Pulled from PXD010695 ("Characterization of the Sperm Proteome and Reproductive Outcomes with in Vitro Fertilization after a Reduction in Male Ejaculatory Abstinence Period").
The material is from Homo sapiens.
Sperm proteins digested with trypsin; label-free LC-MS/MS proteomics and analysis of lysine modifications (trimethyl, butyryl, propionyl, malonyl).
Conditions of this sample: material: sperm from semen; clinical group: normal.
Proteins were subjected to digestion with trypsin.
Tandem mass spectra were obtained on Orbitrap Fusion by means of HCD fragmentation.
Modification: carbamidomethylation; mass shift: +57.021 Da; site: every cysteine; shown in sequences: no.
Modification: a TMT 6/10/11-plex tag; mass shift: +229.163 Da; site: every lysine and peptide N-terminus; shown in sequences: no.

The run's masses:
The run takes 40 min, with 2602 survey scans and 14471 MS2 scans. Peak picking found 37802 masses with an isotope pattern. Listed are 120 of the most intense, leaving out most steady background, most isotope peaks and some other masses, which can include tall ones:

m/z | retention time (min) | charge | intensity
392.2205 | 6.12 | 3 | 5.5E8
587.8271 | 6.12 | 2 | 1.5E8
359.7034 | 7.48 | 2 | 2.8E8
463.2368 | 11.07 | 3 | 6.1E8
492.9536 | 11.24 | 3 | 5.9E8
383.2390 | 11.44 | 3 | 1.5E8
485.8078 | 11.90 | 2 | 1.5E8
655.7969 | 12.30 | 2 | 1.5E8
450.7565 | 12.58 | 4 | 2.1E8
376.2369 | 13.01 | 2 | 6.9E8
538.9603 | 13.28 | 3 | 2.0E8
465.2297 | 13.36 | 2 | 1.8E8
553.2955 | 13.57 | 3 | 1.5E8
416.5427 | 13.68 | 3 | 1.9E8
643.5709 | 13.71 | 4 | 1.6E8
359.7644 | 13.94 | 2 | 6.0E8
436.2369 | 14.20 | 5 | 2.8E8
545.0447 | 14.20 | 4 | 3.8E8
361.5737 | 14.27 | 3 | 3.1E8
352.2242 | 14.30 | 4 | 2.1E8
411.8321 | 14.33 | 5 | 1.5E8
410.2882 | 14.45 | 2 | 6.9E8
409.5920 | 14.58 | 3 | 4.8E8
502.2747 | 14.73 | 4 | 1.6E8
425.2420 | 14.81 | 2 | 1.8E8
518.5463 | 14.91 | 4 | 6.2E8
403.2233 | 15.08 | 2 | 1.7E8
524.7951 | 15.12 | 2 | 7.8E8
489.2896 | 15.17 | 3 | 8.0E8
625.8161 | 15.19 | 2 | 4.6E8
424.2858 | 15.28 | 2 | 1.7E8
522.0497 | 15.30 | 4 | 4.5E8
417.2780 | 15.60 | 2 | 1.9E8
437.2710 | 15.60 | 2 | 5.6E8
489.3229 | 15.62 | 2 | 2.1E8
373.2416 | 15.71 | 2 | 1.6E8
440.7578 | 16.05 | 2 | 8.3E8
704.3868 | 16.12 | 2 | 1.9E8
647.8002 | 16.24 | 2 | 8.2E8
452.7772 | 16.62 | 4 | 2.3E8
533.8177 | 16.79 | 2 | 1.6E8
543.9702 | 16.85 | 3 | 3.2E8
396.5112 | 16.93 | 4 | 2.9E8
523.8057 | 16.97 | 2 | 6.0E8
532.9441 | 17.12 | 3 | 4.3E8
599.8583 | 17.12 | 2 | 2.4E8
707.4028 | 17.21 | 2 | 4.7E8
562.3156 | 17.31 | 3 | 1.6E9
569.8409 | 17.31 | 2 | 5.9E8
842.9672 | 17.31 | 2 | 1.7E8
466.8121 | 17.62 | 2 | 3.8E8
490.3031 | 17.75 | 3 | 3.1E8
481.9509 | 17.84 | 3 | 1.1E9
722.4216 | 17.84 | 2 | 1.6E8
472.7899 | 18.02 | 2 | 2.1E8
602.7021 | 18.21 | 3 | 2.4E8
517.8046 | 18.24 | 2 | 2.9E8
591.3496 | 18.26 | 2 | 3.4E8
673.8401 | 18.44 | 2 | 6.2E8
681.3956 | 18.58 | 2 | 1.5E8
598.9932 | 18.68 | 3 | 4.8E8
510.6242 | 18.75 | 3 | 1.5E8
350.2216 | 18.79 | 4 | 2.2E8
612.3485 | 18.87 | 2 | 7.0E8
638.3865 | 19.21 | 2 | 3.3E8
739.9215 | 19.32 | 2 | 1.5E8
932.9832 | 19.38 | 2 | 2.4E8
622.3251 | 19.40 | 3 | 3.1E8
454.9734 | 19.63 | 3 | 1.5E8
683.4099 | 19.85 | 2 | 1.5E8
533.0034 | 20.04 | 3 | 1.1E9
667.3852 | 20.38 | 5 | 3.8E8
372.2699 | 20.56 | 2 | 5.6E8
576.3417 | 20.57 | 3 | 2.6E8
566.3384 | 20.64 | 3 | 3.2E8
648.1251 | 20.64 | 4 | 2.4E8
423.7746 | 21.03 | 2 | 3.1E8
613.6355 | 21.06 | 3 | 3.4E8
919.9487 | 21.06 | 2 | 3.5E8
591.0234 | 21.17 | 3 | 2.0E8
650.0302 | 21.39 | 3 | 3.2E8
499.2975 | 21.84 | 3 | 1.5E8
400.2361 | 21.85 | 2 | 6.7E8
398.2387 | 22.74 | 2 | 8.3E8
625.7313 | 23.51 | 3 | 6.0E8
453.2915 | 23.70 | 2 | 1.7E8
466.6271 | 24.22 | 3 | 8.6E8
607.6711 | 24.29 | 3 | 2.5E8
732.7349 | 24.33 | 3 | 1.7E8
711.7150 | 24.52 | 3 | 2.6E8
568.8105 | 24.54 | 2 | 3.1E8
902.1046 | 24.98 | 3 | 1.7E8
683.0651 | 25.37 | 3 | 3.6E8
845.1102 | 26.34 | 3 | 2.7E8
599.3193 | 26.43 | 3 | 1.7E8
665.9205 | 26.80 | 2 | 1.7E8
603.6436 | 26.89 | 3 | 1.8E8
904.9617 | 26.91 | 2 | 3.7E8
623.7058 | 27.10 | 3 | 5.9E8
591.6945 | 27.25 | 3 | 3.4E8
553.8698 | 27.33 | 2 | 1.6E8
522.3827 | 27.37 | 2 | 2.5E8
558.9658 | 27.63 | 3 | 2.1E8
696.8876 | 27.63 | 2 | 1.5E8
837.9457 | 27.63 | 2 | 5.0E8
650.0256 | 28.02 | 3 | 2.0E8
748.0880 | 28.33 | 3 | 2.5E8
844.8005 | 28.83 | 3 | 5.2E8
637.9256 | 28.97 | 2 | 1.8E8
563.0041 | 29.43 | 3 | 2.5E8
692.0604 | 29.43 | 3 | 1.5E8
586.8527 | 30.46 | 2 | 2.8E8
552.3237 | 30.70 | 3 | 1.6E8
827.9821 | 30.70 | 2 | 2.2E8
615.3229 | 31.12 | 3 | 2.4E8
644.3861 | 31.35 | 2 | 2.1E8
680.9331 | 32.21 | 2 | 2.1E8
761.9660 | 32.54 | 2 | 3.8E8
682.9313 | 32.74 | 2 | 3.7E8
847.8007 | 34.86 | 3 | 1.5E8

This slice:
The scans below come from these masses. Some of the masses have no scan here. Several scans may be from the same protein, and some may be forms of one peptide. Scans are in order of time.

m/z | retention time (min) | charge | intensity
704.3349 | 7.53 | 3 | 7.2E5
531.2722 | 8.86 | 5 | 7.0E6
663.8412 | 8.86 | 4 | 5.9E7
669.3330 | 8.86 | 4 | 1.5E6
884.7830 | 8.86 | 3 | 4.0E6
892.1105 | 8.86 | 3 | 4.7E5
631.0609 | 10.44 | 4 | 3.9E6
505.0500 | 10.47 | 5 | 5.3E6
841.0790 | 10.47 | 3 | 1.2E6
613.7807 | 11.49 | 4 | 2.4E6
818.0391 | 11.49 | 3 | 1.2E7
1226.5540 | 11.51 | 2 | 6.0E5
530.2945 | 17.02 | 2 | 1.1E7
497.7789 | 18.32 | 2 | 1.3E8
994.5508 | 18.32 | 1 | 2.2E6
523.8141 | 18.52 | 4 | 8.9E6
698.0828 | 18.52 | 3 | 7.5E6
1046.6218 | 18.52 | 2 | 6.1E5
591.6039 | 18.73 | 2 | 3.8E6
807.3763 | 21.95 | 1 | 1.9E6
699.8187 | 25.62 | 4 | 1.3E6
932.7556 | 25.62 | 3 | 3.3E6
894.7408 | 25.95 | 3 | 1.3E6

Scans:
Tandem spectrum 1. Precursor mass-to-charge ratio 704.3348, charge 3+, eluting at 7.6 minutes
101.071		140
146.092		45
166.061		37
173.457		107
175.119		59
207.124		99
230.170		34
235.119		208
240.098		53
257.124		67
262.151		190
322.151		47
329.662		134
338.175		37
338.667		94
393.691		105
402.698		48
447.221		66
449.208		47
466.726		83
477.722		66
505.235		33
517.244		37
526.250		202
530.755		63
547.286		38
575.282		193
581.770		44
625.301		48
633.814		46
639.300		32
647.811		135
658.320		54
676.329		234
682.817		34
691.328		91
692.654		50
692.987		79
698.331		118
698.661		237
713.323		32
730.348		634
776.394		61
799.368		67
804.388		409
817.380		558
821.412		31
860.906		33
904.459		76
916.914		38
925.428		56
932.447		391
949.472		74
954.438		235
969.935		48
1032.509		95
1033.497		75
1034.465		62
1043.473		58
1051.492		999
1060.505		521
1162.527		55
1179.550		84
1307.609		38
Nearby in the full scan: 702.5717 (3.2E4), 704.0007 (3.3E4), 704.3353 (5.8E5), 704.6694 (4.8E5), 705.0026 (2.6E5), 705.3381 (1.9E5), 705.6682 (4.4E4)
Peak labels:
y_1 +R 175.119
y_2 +S 262.151
y_4 +NE 505.235
y_6 +PQ 730.348
y_7 +S 817.380
y_8 +H 954.438
y_8²⁺ 477.722
y_9 +P 1051.492
y_9²⁺ 526.250
y_10 +Q 1179.550
y_11 +Q 1307.609
b_2 +GC 447.221
b_3 +Q 575.282
b_4 +T 676.329
b_5 +Q 804.388
b_6 +Q 932.447
b_7 +Q 1060.505
b_9²⁺ +PH 647.811
b_10²⁺ +S 691.328
b_13²⁺ +PQN 860.906
b_14²⁺ +E 925.428
y_6-NH3 713.323
y_7-H2O 799.368
y_9-NH3 1034.465
y_9-H2O²⁺ 517.244
y_10-NH3 1162.527
y_10-NH3²⁺ 581.770
b_4-H2O 658.320
b_7-NH3 1043.473
b_9-NH3²⁺ 639.300
b_10-NH3²⁺ 682.817
b_14-NH3²⁺ 916.914
a_3 547.286
a_5 776.394
a_7 1032.509
prec-H2O³⁺ 698.331
prec-NH3³⁺ 698.661
int PH-CO 207.124
int PH 235.119
int QQ 257.124
int PHS 322.151
Imm-Q 101.071
intact tag 230.170
Candidates, best first:
- GCQTQQQPHSPQNESR (confidence 0.99)
Source protein: Sperm mitochondrial-associated cysteine-rich protein (SMCP, P49901)

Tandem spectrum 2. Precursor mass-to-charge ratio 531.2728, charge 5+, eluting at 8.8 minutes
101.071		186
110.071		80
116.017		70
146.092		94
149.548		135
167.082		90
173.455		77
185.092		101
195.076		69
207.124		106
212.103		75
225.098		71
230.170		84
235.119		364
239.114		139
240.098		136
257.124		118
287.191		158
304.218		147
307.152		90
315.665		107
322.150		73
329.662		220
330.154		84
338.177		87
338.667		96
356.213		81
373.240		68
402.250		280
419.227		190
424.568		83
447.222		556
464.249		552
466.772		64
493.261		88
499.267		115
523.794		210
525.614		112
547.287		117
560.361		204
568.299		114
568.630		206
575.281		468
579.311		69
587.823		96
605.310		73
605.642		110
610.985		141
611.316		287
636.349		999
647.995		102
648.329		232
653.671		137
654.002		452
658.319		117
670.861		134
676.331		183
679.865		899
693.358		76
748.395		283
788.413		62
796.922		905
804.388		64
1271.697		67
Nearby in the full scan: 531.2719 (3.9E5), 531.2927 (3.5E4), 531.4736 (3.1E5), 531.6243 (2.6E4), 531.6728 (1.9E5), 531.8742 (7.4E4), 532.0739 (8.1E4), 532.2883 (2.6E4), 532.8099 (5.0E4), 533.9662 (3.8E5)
Relative to scan 1, the neutral mass is about 541.35 Da heavier. The peaks in common include that scan's b_2, b_3, b_4 and b_5. Shifted by that mass, divided by the ion's charge: that scan's y_6 to 1271.697 (y_9 here), y_8²⁺ to 748.395 (y_11²⁺ here), y_9²⁺ to 796.922 (y_12²⁺ here).
Peak labels:
y_3 +PSK 560.361
y_5²⁺ +SR 402.250
y_6²⁺ +E 466.772
y_7²⁺ +N 523.794
y_8²⁺ +Q 587.823
y_9 +P 1271.697
y_9²⁺ 636.349
y_9³⁺ 424.568
y_10²⁺ +S 679.865
y_11²⁺ +H 748.395
y_11³⁺ 499.267
y_12²⁺ +P 796.922
y_16³⁺ 693.358
b_1 +G 287.191
b_2 +C 447.222
b_3 +Q 575.281
b_4 +T 676.331
b_5 +Q 804.388
y_8-NH3²⁺ 579.311
y_10-H2O²⁺ 670.861
y_12-NH3²⁺ 788.413
b_4-H2O 658.319
a_2 419.227
a_3 547.287
int SP-H2O 167.082
int SP 185.092
int PH-CO 207.124
int HS 225.098
int PH 235.119
int QQ 257.124
int PHS 322.150
Imm-Q 101.071
Imm-H 110.071
intact tag 230.170
Candidates, best first:
- GCQTQQQPHSPQNESRPSK (confidence 0.99)
Source protein: Sperm mitochondrial-associated cysteine-rich protein (SMCP, P49901)

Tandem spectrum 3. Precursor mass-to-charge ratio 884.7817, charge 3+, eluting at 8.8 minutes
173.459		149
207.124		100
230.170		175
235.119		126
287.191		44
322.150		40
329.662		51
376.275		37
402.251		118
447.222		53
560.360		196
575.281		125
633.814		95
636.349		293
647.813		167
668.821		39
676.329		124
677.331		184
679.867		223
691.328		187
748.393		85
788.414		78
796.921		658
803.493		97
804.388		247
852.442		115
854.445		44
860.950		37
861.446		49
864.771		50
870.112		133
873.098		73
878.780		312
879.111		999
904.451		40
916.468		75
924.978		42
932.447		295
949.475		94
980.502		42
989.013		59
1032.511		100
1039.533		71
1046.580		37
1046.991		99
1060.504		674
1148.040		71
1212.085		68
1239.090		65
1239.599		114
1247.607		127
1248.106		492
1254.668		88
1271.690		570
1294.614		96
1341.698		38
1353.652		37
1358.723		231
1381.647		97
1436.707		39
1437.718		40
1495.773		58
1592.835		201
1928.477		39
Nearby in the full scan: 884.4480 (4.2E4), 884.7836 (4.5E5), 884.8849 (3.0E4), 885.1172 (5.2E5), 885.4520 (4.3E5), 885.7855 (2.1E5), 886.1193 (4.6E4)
The same neutral mass as scan 2, at another charge and at about the same time. Shared peaks include that scan's b_5, y_3, y_5²⁺, y_9, y_9²⁺, y_10²⁺, y_11²⁺ and y_12²⁺.
Peak labels:
y_1 +K 376.275
y_3 +PS 560.360
y_5 +SR 803.493
y_5²⁺ 402.251
y_7 +NE 1046.580
y_9 +PQ 1271.690
y_9²⁺ 636.349
y_10 +S 1358.723
y_10²⁺ 679.867
y_11 +H 1495.773
y_11²⁺ 748.393
y_12 +P 1592.835
y_12²⁺ 796.921
y_13²⁺ +Q 860.950
y_14²⁺ +Q 924.978
y_15²⁺ +Q 989.013
y_16²⁺ +T 1039.533
b_1 +G 287.191
b_2 +C 447.222
b_3 +Q 575.281
b_4 +T 676.329
b_5 +Q 804.388
b_6 +Q 932.447
b_7 +Q 1060.504
b_9 +PH 1294.614
b_9²⁺ 647.813
b_10 +S 1381.647
b_10²⁺ 691.328
b_16²⁺ 1046.991
y_9-NH3 1254.668
y_10-NH3 1341.698
y_12-NH3²⁺ 788.414
y_13-NH3²⁺ 852.442
y_14-NH3²⁺ 916.468
y_15-NH3²⁺ 980.502
a_6 904.451
a_7 1032.511
a_10 1353.652
prec-H2O³⁺ 878.780
prec-NH3³⁺ 879.111
int PH-CO 207.124
int PH 235.119
int PHS 322.150
intact tag 230.170
y_13²⁺ iso1 861.446
Candidates, best first:
- GCQTQQQPHSPQNESRPSK (confidence 0.99)
Source protein: Sperm mitochondrial-associated cysteine-rich protein (SMCP, P49901)

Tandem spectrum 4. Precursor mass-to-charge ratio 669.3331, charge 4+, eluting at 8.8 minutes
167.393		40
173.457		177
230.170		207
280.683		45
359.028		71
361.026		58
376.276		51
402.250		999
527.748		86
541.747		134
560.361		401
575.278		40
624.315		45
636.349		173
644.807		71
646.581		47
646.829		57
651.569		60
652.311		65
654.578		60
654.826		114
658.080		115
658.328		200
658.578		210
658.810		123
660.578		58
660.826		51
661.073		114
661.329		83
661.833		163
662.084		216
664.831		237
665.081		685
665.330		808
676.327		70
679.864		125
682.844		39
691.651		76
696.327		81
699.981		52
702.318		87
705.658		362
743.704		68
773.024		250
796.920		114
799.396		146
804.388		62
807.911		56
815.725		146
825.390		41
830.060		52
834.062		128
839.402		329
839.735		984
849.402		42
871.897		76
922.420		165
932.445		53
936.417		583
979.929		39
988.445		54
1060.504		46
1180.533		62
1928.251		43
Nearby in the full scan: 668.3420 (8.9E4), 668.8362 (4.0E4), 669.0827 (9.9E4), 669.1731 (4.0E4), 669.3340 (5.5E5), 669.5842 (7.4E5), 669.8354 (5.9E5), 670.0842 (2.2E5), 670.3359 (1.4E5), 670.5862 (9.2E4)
Peak labels: none
Candidates, best first: no confident match

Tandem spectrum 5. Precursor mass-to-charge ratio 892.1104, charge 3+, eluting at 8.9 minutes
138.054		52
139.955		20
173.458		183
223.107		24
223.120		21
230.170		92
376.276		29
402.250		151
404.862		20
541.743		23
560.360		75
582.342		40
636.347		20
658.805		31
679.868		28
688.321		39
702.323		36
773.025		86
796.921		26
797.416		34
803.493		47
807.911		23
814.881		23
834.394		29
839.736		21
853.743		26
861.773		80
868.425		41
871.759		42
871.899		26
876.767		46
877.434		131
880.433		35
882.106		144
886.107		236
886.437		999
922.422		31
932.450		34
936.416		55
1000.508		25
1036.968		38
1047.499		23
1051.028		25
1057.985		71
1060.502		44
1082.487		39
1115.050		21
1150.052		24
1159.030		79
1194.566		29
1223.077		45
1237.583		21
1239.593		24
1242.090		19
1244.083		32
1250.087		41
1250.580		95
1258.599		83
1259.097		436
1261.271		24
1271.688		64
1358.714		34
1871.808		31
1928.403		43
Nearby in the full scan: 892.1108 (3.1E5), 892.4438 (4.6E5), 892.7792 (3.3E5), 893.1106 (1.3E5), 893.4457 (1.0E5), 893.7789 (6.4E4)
Peak labels: none
Candidates, best first: no reliable match

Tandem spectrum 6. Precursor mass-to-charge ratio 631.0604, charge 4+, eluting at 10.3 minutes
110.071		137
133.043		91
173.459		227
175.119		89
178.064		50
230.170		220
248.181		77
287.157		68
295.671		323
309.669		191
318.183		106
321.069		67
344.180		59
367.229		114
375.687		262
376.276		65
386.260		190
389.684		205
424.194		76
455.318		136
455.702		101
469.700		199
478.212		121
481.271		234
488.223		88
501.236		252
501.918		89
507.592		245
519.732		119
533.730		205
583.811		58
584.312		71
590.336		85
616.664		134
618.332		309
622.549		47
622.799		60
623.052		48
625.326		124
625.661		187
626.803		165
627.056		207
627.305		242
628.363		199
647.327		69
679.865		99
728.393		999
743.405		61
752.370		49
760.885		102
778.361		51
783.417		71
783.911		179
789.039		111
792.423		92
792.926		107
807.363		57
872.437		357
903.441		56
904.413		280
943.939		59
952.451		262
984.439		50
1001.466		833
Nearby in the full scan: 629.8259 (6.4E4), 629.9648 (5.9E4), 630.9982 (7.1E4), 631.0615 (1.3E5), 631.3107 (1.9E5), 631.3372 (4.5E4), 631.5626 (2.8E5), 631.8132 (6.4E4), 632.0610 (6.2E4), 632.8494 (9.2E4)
Peak labels:
y_1 +R 175.119
y_5 647.327
y_6 +C 807.363
y_7 +P 904.413
y_8 +P 1001.466
y_8²⁺ 501.236
y_9²⁺ +K 679.865
y_10²⁺ +P 728.393
y_11²⁺ +Q 792.423
y_12²⁺ +C 872.437
y_13²⁺ +C 952.451
b_1 +H 367.229
b_2 +N 481.271
b_3 +H 618.332
b_3²⁺ 309.669
b_4 +C 778.361
b_4²⁺ 389.684
b_5²⁺ +C 469.700
b_6²⁺ +Q 533.730
b_8²⁺ +PK 760.885
b_8³⁺ 507.592
y_8-NH3 984.439
y_11-NH3²⁺ 783.911
y_13-NH3²⁺ 943.939
b_8-NH3²⁺ 752.370
a_3 590.336
prec-NH3⁴⁺ 626.803
int CC 321.069
int PK 455.318
int CQPK 743.405
Imm-H 110.071
Imm-C(cam) 133.043
intact tag 230.170
prec-NH3⁴⁺ iso1 627.056
prec-NH3⁴⁺ iso2 627.305
y_11²⁺ iso1 792.926
Candidates, best first:
- HNHCCQPKPPCCIQAR (confidence 0.99)
Source protein: Sperm mitochondrial-associated cysteine-rich protein (SMCP, P49901)

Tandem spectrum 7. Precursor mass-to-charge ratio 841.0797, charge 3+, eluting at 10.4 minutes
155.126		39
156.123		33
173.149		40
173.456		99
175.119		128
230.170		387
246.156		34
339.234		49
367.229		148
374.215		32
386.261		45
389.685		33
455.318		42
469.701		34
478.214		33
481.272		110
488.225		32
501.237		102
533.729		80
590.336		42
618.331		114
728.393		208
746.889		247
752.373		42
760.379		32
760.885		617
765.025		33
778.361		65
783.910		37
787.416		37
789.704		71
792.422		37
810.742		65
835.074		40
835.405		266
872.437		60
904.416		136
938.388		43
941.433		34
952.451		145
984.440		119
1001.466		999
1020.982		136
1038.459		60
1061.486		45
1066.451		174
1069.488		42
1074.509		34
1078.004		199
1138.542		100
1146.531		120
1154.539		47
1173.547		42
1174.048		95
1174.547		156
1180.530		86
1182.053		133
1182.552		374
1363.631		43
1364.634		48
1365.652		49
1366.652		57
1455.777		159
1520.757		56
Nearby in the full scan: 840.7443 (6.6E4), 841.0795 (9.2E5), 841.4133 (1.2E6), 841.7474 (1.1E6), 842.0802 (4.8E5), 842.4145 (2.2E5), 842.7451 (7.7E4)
Same neutral mass as scan 6, in a different charge state and at about the same time. The peaks in common include that scan's y_1, y_7, y_8, y_8²⁺, y_10²⁺, y_11²⁺, y_12²⁺ and y_13²⁺.
Peak labels:
y_1 +R 175.119
y_2 +A 246.156
y_3 +Q 374.215
y_7 904.416
y_8 +P 1001.466
y_8²⁺ 501.237
y_10 +PK 1455.777
y_10²⁺ 728.393
y_11²⁺ +Q 792.422
y_12²⁺ +C 872.437
y_13²⁺ +C 952.451
y_14²⁺ +H 1020.982
y_15²⁺ +N 1078.004
b_1 +H 367.229
b_2 +N 481.272
b_3 +H 618.331
b_4 +C 778.361
b_4²⁺ 389.685
b_5 +C 938.388
b_5²⁺ 469.701
b_6 +Q 1066.451
b_6²⁺ 533.729
b_8 +PK 1520.757
b_8²⁺ 760.885
b_13²⁺ 1074.509
b_14²⁺ +Q 1138.542
b_15²⁺ +A 1174.048
y_8-NH3 984.440
y_11-NH3²⁺ 783.910
y_15-NH3²⁺ 1069.488
b_8-NH3²⁺ 752.373
a_1 339.234
a_3 590.336
a_6 1038.459
prec-H2O³⁺ 835.074
prec-NH3³⁺ 835.405
int PK 455.318
intact tag 230.170
b_15²⁺ iso1 1174.547
Candidates, best first:
- HNHCCQPKPPCCIQAR (confidence 0.99)
Source protein: Sperm mitochondrial-associated cysteine-rich protein (SMCP, P49901)

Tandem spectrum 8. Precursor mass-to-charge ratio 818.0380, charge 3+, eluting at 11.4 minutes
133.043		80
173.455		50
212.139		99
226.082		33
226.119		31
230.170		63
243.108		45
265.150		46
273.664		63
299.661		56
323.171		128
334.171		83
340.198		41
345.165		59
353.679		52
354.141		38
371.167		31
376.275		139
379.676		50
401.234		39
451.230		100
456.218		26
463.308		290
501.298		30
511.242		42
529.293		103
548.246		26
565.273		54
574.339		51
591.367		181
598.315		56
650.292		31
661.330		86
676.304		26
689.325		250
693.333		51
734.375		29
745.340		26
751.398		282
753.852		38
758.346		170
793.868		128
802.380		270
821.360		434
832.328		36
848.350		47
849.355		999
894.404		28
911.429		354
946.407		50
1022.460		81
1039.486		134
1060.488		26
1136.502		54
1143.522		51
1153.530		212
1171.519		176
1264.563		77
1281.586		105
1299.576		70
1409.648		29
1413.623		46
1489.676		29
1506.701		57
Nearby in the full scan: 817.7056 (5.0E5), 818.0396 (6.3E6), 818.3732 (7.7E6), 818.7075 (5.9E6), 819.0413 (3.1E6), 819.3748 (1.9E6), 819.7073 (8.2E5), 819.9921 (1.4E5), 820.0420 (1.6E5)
Peak labels:
y_1 +K 376.275
y_2 +S 463.308
y_3 +Q 591.367
y_4 +C 751.398
y_5 +C 911.429
y_5²⁺ 456.218
y_6 +Q 1039.486
y_7 +N 1153.530
y_8 +Q 1281.586
y_9 +Q 1409.648
y_10 +P 1506.701
y_10²⁺ 753.852
y_11²⁺ +P 802.380
b_2 +GN 401.234
b_3 +Q 529.293
b_4 +C 689.325
b_5 +C 849.355
b_6 +P 946.407
b_8 +PQ 1171.519
b_9 +Q 1299.576
b_10 +N 1413.623
y_3-NH3 574.339
y_4-NH3 734.375
y_5-NH3 894.404
y_6-NH3 1022.460
y_6-H2O²⁺ 511.242
y_7-NH3 1136.502
y_8-NH3 1264.563
y_10-NH3 1489.676
y_10-NH3²⁺ 745.340
y_11-NH3²⁺ 793.868
b_5-NH3 832.328
a_3 501.298
a_4 661.330
a_5 821.360
a_8 1143.522
int PQ 226.119
int NQ 243.108
int PPQ 323.171
int QQN 371.167
int PPQQ 451.230
int PPQQN 565.273
int PPQQNQ 693.333
Imm-C(cam) 133.043
intact tag 230.170
Candidates, best first:
- GNQCCPPQQNQCCQSK (confidence 0.99)
Source protein: Sperm mitochondrial-associated cysteine-rich protein (SMCP, P49901)

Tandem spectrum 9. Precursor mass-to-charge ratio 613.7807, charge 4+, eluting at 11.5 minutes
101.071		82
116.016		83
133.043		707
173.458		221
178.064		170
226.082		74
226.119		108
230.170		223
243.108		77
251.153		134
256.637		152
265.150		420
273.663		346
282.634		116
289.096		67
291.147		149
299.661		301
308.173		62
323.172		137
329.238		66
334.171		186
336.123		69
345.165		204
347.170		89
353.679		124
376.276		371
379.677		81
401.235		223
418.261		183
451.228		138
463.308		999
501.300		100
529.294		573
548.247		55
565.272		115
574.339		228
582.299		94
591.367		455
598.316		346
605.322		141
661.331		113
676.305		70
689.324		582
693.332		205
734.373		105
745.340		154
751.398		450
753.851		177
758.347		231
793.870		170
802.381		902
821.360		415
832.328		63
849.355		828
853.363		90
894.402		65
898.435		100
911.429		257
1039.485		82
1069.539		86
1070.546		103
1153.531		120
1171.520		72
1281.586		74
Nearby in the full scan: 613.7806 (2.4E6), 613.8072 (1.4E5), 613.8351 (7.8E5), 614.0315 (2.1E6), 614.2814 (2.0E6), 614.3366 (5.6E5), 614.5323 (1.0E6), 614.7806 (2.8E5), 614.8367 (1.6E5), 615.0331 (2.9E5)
Same neutral mass as scan 8, at another charge and at about the same time. Recurring here: scan 8's y_3, y_4, y_5, y_6, y_7, y_8, y_10²⁺ and y_11²⁺.
Peak labels:
y_1 +K 376.276
y_2 +S 463.308
y_3 +Q 591.367
y_4 +C 751.398
y_5 +C 911.429
y_6 +Q 1039.485
y_7 +N 1153.531
y_8 +Q 1281.586
y_10²⁺ +PQ 753.851
y_11²⁺ +P 802.381
b_2 +GN 401.235
b_3 +Q 529.294
b_4 +C 689.324
b_5 +C 849.355
b_8 +PPQ 1171.520
y_3-NH3 574.339
y_4-NH3 734.373
y_5-NH3 894.402
y_10-NH3²⁺ 745.340
y_11-NH3²⁺ 793.870
b_5-NH3 832.328
a_3 501.300
a_4 661.331
a_5 821.360
int PQ 226.119
int NQ 243.108
int QC 289.096
int PPQ 323.172
int PPQQ 451.228
int PPQQN 565.272
int PPQQNQ 693.332
Imm-Q 101.071
Imm-C(cam) 133.043
intact tag 230.170
Candidates, best first:
- GNQCCPPQQNQCCQSK (confidence 0.99)
Source protein: Sperm mitochondrial-associated cysteine-rich protein (SMCP, P49901)

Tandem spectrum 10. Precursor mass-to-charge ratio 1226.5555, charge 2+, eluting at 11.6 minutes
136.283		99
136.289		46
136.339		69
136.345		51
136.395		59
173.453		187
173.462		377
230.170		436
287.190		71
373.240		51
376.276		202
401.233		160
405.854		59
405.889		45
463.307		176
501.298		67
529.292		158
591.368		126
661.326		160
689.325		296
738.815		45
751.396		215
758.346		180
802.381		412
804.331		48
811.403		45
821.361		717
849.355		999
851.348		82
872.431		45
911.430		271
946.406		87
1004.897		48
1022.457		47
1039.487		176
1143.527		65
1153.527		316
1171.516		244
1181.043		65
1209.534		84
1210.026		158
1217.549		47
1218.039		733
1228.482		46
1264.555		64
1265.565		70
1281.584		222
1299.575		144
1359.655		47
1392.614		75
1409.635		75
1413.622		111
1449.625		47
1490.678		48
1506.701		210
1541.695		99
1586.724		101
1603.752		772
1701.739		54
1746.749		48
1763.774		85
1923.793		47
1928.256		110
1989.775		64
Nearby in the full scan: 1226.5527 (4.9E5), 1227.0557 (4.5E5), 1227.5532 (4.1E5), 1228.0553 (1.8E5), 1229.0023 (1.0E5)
Same neutral mass as scan 9, in a different charge state and at about the same time. The peaks in common include scan 9's y_2, y_3, y_4, y_5, y_6, y_7, y_8 and y_11²⁺.
Peak labels:
y_1 +K 376.276
y_2 +S 463.307
y_3 +Q 591.368
y_4 +C 751.396
y_5 +C 911.430
y_6 +Q 1039.487
y_7 +N 1153.527
y_8 +Q 1281.584
y_9 +Q 1409.635
y_10 +P 1506.701
y_11 +P 1603.752
y_11²⁺ 802.381
y_12 +C 1763.774
y_13 +C 1923.793
b_1 +G 287.190
b_2 +N 401.233
b_3 +Q 529.292
b_4 +C 689.325
b_5 +C 849.355
b_6 +P 946.406
b_8 +PQ 1171.516
b_9 +Q 1299.575
b_10 +N 1413.622
b_11 +Q 1541.695
b_14 +CCQ 1989.775
y_6-NH3 1022.457
y_8-NH3 1264.555
y_9-NH3 1392.614
y_11-NH3 1586.724
y_12-NH3 1746.749
a_2 373.240
a_3 501.298
a_4 661.326
a_5 821.361
a_8 1143.527
prec-H2O²⁺ 1217.549
prec-NH3²⁺ 1218.039
intact tag 230.170
y_8-NH3 iso1 1265.565
Candidates, best first:
- GNQCCPPQQNQCCQSK (confidence 0.99)
Source protein: Sperm mitochondrial-associated cysteine-rich protein (SMCP, P49901)

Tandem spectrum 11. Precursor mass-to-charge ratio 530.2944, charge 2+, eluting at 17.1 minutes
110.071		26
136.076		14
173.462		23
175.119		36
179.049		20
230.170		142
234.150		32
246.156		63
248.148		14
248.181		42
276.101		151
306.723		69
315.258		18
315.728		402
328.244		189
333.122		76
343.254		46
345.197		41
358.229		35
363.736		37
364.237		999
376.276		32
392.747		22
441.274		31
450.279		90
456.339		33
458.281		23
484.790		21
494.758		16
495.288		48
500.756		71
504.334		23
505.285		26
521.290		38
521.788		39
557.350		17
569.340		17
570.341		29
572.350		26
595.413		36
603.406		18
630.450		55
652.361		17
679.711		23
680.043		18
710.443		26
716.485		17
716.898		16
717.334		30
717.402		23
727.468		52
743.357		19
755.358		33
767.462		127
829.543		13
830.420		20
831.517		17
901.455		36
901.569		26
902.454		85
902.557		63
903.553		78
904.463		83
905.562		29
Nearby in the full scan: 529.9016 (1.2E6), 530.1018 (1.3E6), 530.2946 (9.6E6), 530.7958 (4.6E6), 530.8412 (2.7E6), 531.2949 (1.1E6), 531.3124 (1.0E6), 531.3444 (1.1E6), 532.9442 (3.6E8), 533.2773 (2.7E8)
Peak labels:
y_1 +C 179.049
y_2 +P 276.101
y_3 +G 333.122
y_6 +IRN(deam) 717.334
b_1 +I 343.254
b_2 +I 456.339
b_4 +RN(deam) 727.468
b_4²⁺ 364.237
b_5²⁺ +G 392.747
b_6²⁺ +P 441.274
b_3-NH3 595.413
b_4-NH3 710.443
b_5-NH3 767.462
a_1 315.258
prec-H2O²⁺ 521.290
intact tag 230.170
prec-H2O²⁺ iso1 521.788
Candidates, best first:
- IIRN(deam)GPC (confidence 0.95)
Source protein: Serine protease inhibitor Kazal-type 2 (SPINK2, P20155)

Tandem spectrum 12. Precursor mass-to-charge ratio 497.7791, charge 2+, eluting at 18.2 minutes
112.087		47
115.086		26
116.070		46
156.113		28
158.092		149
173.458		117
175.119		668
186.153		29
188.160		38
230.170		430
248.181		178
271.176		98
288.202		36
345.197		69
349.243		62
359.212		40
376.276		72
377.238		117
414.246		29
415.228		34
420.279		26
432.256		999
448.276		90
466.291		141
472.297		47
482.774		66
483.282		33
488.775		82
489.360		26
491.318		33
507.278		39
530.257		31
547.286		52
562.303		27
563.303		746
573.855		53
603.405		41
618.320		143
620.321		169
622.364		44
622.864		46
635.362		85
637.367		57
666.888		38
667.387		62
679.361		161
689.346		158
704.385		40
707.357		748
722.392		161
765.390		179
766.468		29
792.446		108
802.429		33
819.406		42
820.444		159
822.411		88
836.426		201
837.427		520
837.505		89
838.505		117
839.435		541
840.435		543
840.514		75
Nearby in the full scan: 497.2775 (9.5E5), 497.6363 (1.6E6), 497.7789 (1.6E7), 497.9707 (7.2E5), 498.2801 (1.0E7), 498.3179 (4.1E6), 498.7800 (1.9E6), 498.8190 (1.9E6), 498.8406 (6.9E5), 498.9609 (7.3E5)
Peak labels:
y_1 +R 175.119
y_2 +I 288.202
y_4 +GS 432.256
y_5 +D 547.286
y_6 +A 618.320
b_1 +F 377.238
b_2 +A 448.276
b_3 +D 563.303
b_4 +G 620.321
b_5 +S 707.357
b_6 +I 820.444
y_1-NH3 158.092
y_2-NH3 271.176
y_4-H2O 414.246
y_4-NH3 415.228
y_5-NH3 530.257
b_5-H2O 689.346
b_6-H2O 802.429
a_1 349.243
a_2 420.279
a_5 679.361
a_6 792.446
prec-H2O²⁺ 488.775
Imm-R-NH3 112.087
intact tag 230.170
Candidates, best first:
- FADGSIR (confidence 0.99)
Source protein: Succinate dehydrogenase [ubiquinone] flavoprotein subunit, mitochondrial (SDHA, P31040)

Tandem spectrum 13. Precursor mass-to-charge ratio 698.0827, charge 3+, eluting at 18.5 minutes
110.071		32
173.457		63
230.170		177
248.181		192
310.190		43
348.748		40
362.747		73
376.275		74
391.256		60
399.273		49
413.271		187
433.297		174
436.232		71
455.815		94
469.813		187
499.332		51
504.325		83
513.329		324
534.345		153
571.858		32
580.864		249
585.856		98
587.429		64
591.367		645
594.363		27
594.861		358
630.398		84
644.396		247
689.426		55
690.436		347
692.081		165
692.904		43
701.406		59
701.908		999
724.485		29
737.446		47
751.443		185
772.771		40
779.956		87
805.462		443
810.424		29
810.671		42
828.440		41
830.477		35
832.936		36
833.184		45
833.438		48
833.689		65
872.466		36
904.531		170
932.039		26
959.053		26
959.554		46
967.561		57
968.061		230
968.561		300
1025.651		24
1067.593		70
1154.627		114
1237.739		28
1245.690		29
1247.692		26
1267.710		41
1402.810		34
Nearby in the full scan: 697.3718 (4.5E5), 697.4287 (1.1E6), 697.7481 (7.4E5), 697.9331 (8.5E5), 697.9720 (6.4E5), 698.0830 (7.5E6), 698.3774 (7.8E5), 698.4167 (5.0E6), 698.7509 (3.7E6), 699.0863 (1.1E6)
Peak labels:
y_1 +K 376.275
y_2 +G 433.297
y_3 +T 534.345
y_4 +G 591.367
y_5 +V 690.436
y_6 +D 805.462
y_7 +V 904.531
y_8 +Y 1067.593
y_9 +S 1154.627
y_10 +L 1267.710
b_1 +K 587.429
b_2 +H 724.485
b_2²⁺ 362.747
b_3²⁺ +T 413.271
b_4²⁺ +L 469.813
b_5 +S 1025.651
b_5²⁺ 513.329
b_6²⁺ +Y 594.861
b_7²⁺ +V 644.396
b_8 +D 1402.810
b_8²⁺ 701.908
b_9²⁺ +V 751.443
b_10²⁺ +G 779.956
b_11²⁺ +T 830.477
b_5-H2O²⁺ 504.325
b_6-H2O²⁺ 585.856
b_8-H2O²⁺ 692.904
prec-H2O³⁺ 692.081
Imm-H 110.071
intact tag 230.170
Candidates, best first:
- KHTLSYVDVGTGK (confidence 0.99)
Source protein: Succinate dehydrogenase [ubiquinone] flavoprotein subunit, mitochondrial (SDHA, P31040)

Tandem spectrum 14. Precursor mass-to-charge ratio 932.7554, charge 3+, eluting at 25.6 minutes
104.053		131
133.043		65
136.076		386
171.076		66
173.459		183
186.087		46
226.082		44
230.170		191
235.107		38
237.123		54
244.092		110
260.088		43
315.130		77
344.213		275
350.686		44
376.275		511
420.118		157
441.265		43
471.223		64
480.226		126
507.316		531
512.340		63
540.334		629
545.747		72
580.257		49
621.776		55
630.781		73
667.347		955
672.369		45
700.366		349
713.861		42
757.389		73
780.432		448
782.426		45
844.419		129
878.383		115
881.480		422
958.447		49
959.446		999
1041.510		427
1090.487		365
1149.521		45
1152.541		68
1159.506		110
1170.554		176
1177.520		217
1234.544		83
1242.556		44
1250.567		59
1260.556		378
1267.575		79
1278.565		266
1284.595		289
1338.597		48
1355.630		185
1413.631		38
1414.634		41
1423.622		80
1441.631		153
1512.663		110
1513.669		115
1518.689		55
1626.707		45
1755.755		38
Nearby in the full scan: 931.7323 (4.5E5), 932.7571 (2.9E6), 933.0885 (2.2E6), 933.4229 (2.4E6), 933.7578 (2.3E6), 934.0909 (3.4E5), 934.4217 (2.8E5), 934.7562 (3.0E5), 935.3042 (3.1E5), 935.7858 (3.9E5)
Peak labels:
y_1 +K 376.275
y_2 +M 507.316
y_3 +C 667.347
y_4 +L 780.432
y_5 +T 881.480
y_6 +C 1041.510
y_7 +E 1170.554
y_8 +N 1284.595
y_9 +A 1355.630
y_10 +Y 1518.689
b_1 +N 344.213
b_2 +P 441.265
b_3 +V 540.334
b_4 +C 700.366
b_5 +G 757.389
b_6 +S 844.419
b_7 +D 959.446
b_8 +M 1090.487
b_9 +S 1177.520
b_10 +T 1278.565
b_11 +Y 1441.631
b_12 +A 1512.663
b_13 +N 1626.707
b_14 +E 1755.755
y_7-H2O 1152.541
y_8-NH3 1267.575
y_9-NH3 1338.597
b_9-H2O 1159.506
b_10-H2O 1260.556
b_11-H2O 1423.622
a_3 512.340
a_4 672.369
a_9 1149.521
a_10 1250.567
a_11 1413.631
int AN 186.087
int NE-H2O 226.082
int YA 235.107
int NE 244.092
int GSD 260.088
int ANE 315.130
int CGSD 420.118
Imm-M 104.053
Imm-C(cam) 133.043
Imm-Y 136.076
intact tag 230.170
a_11 iso1 1414.634
b_12 iso1 1513.669
Candidates, best first:
- NPVCGSDMSTYANECTLCMK (confidence 0.99)
Source protein: Serine protease inhibitor Kazal-type 2 (SPINK2, P20155)

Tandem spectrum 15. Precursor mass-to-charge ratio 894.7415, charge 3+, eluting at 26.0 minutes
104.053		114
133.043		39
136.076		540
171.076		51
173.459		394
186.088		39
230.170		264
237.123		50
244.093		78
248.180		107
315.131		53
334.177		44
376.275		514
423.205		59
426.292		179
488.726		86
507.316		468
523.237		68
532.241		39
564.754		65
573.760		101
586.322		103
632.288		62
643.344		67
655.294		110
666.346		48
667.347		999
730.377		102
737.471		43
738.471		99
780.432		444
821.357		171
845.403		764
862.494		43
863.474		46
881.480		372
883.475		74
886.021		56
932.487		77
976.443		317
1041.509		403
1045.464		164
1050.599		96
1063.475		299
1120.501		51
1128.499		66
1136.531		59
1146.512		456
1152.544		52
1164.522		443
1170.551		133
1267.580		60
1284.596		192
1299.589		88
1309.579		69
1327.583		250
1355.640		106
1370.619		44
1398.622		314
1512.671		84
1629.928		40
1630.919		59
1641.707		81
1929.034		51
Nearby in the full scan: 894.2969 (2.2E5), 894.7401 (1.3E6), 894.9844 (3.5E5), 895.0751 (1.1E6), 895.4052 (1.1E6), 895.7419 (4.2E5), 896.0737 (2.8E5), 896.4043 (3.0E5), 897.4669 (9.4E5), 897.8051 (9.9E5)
Compared with scan 14, this peptide measures about 114.04 Da lighter. Shared peaks include that scan's y_2, y_3, y_4, y_5, y_6, y_7, y_8 and y_9. Shifted by that mass: scan 14's b_3 to 426.292 (b_2 here), b_4 to 586.322 (b_3 here), b_5 to 643.344 (b_4 here), b_6 to 730.377 (b_5 here), b_7 to 845.403 (b_6 here).
Peak labels:
y_1 +K 376.275
y_2 +M 507.316
y_3 +C 667.347
y_3²⁺ 334.177
y_4 +L 780.432
y_5 +T 881.480
y_6 +C 1041.509
y_7 +E 1170.551
y_8 +N 1284.596
y_9 +A 1355.640
b_2 +PV 426.292
b_3 +C 586.322
b_4 +G 643.344
b_5 +S 730.377
b_6 +D 845.403
b_7 +M 976.443
b_8 +S 1063.475
b_9 +T 1164.522
b_10 +Y 1327.583
b_11 +A 1398.622
b_12 +N 1512.671
b_13 +E 1641.707
y_5-H2O 863.474
y_7-H2O 1152.544
b_8-H2O 1045.464
b_9-H2O 1146.512
b_10-H2O 1309.579
a_9 1136.531
a_10 1299.589
a_11 1370.619
int AN 186.088
int NE 244.093
int ANE 315.131
Imm-M 104.053
Imm-C(cam) 133.043
Imm-Y 136.076
intact tag 230.170
Candidates, best first:
- PVCGSDMSTYANECTLCMK (confidence 0.99)
Source protein: Serine protease inhibitor Kazal-type 2 (SPINK2, P20155)

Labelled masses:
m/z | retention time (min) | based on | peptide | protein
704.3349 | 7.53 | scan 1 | GCQTQQQPHSPQNESR | SMCP
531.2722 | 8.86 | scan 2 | GCQTQQQPHSPQNESRPSK | SMCP
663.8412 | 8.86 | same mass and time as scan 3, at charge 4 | GCQTQQQPHSPQNESRPSK | SMCP
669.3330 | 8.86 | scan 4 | unknown | -
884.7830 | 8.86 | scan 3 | GCQTQQQPHSPQNESRPSK | SMCP
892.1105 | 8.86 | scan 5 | unknown | -
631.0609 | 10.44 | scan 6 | HNHCCQPKPPCCIQAR | SMCP
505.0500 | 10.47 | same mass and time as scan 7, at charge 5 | HNHCCQPKPPCCIQAR | SMCP
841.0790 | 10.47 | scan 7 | HNHCCQPKPPCCIQAR | SMCP
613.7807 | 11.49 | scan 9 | GNQCCPPQQNQCCQSK | SMCP
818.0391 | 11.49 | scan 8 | GNQCCPPQQNQCCQSK | SMCP
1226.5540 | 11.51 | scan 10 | GNQCCPPQQNQCCQSK | SMCP
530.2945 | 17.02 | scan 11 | IIRN(deam)GPC | SPINK2
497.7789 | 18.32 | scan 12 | FADGSIR | SDHA
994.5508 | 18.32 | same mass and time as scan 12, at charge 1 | FADGSIR | SDHA
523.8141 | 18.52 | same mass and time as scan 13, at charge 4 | KHTLSYVDVGTGK | SDHA
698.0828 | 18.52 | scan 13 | KHTLSYVDVGTGK | SDHA
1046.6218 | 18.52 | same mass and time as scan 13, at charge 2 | KHTLSYVDVGTGK | SDHA
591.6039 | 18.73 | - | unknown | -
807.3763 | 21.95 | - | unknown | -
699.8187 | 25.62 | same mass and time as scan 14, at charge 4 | NPVCGSDMSTYANECTLCMK | SPINK2
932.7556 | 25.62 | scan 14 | NPVCGSDMSTYANECTLCMK | SPINK2
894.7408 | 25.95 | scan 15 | PVCGSDMSTYANECTLCMK | SPINK2

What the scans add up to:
- Scans 1, 2, 3, 6, 7, 8, 9 and 10: 4 peptides of Sperm mitochondrial-associated cysteine-rich protein (SMCP, P49901). These scans cover residues 15-30, 55-70 and 98-116 of its 116 residues.
- Scans 11, 14 and 15: 3 peptides of Serine protease inhibitor Kazal-type 2 (SPINK2, P20155). These scans cover residues 49-68 and 78-84 of its 84 residues.
- Scans 12 and 13: 2 peptides of Succinate dehydrogenase [ubiquinone] flavoprotein subunit, mitochondrial (SDHA, P31040). These scans cover residues 501-507 and 624-636 of its 664 residues.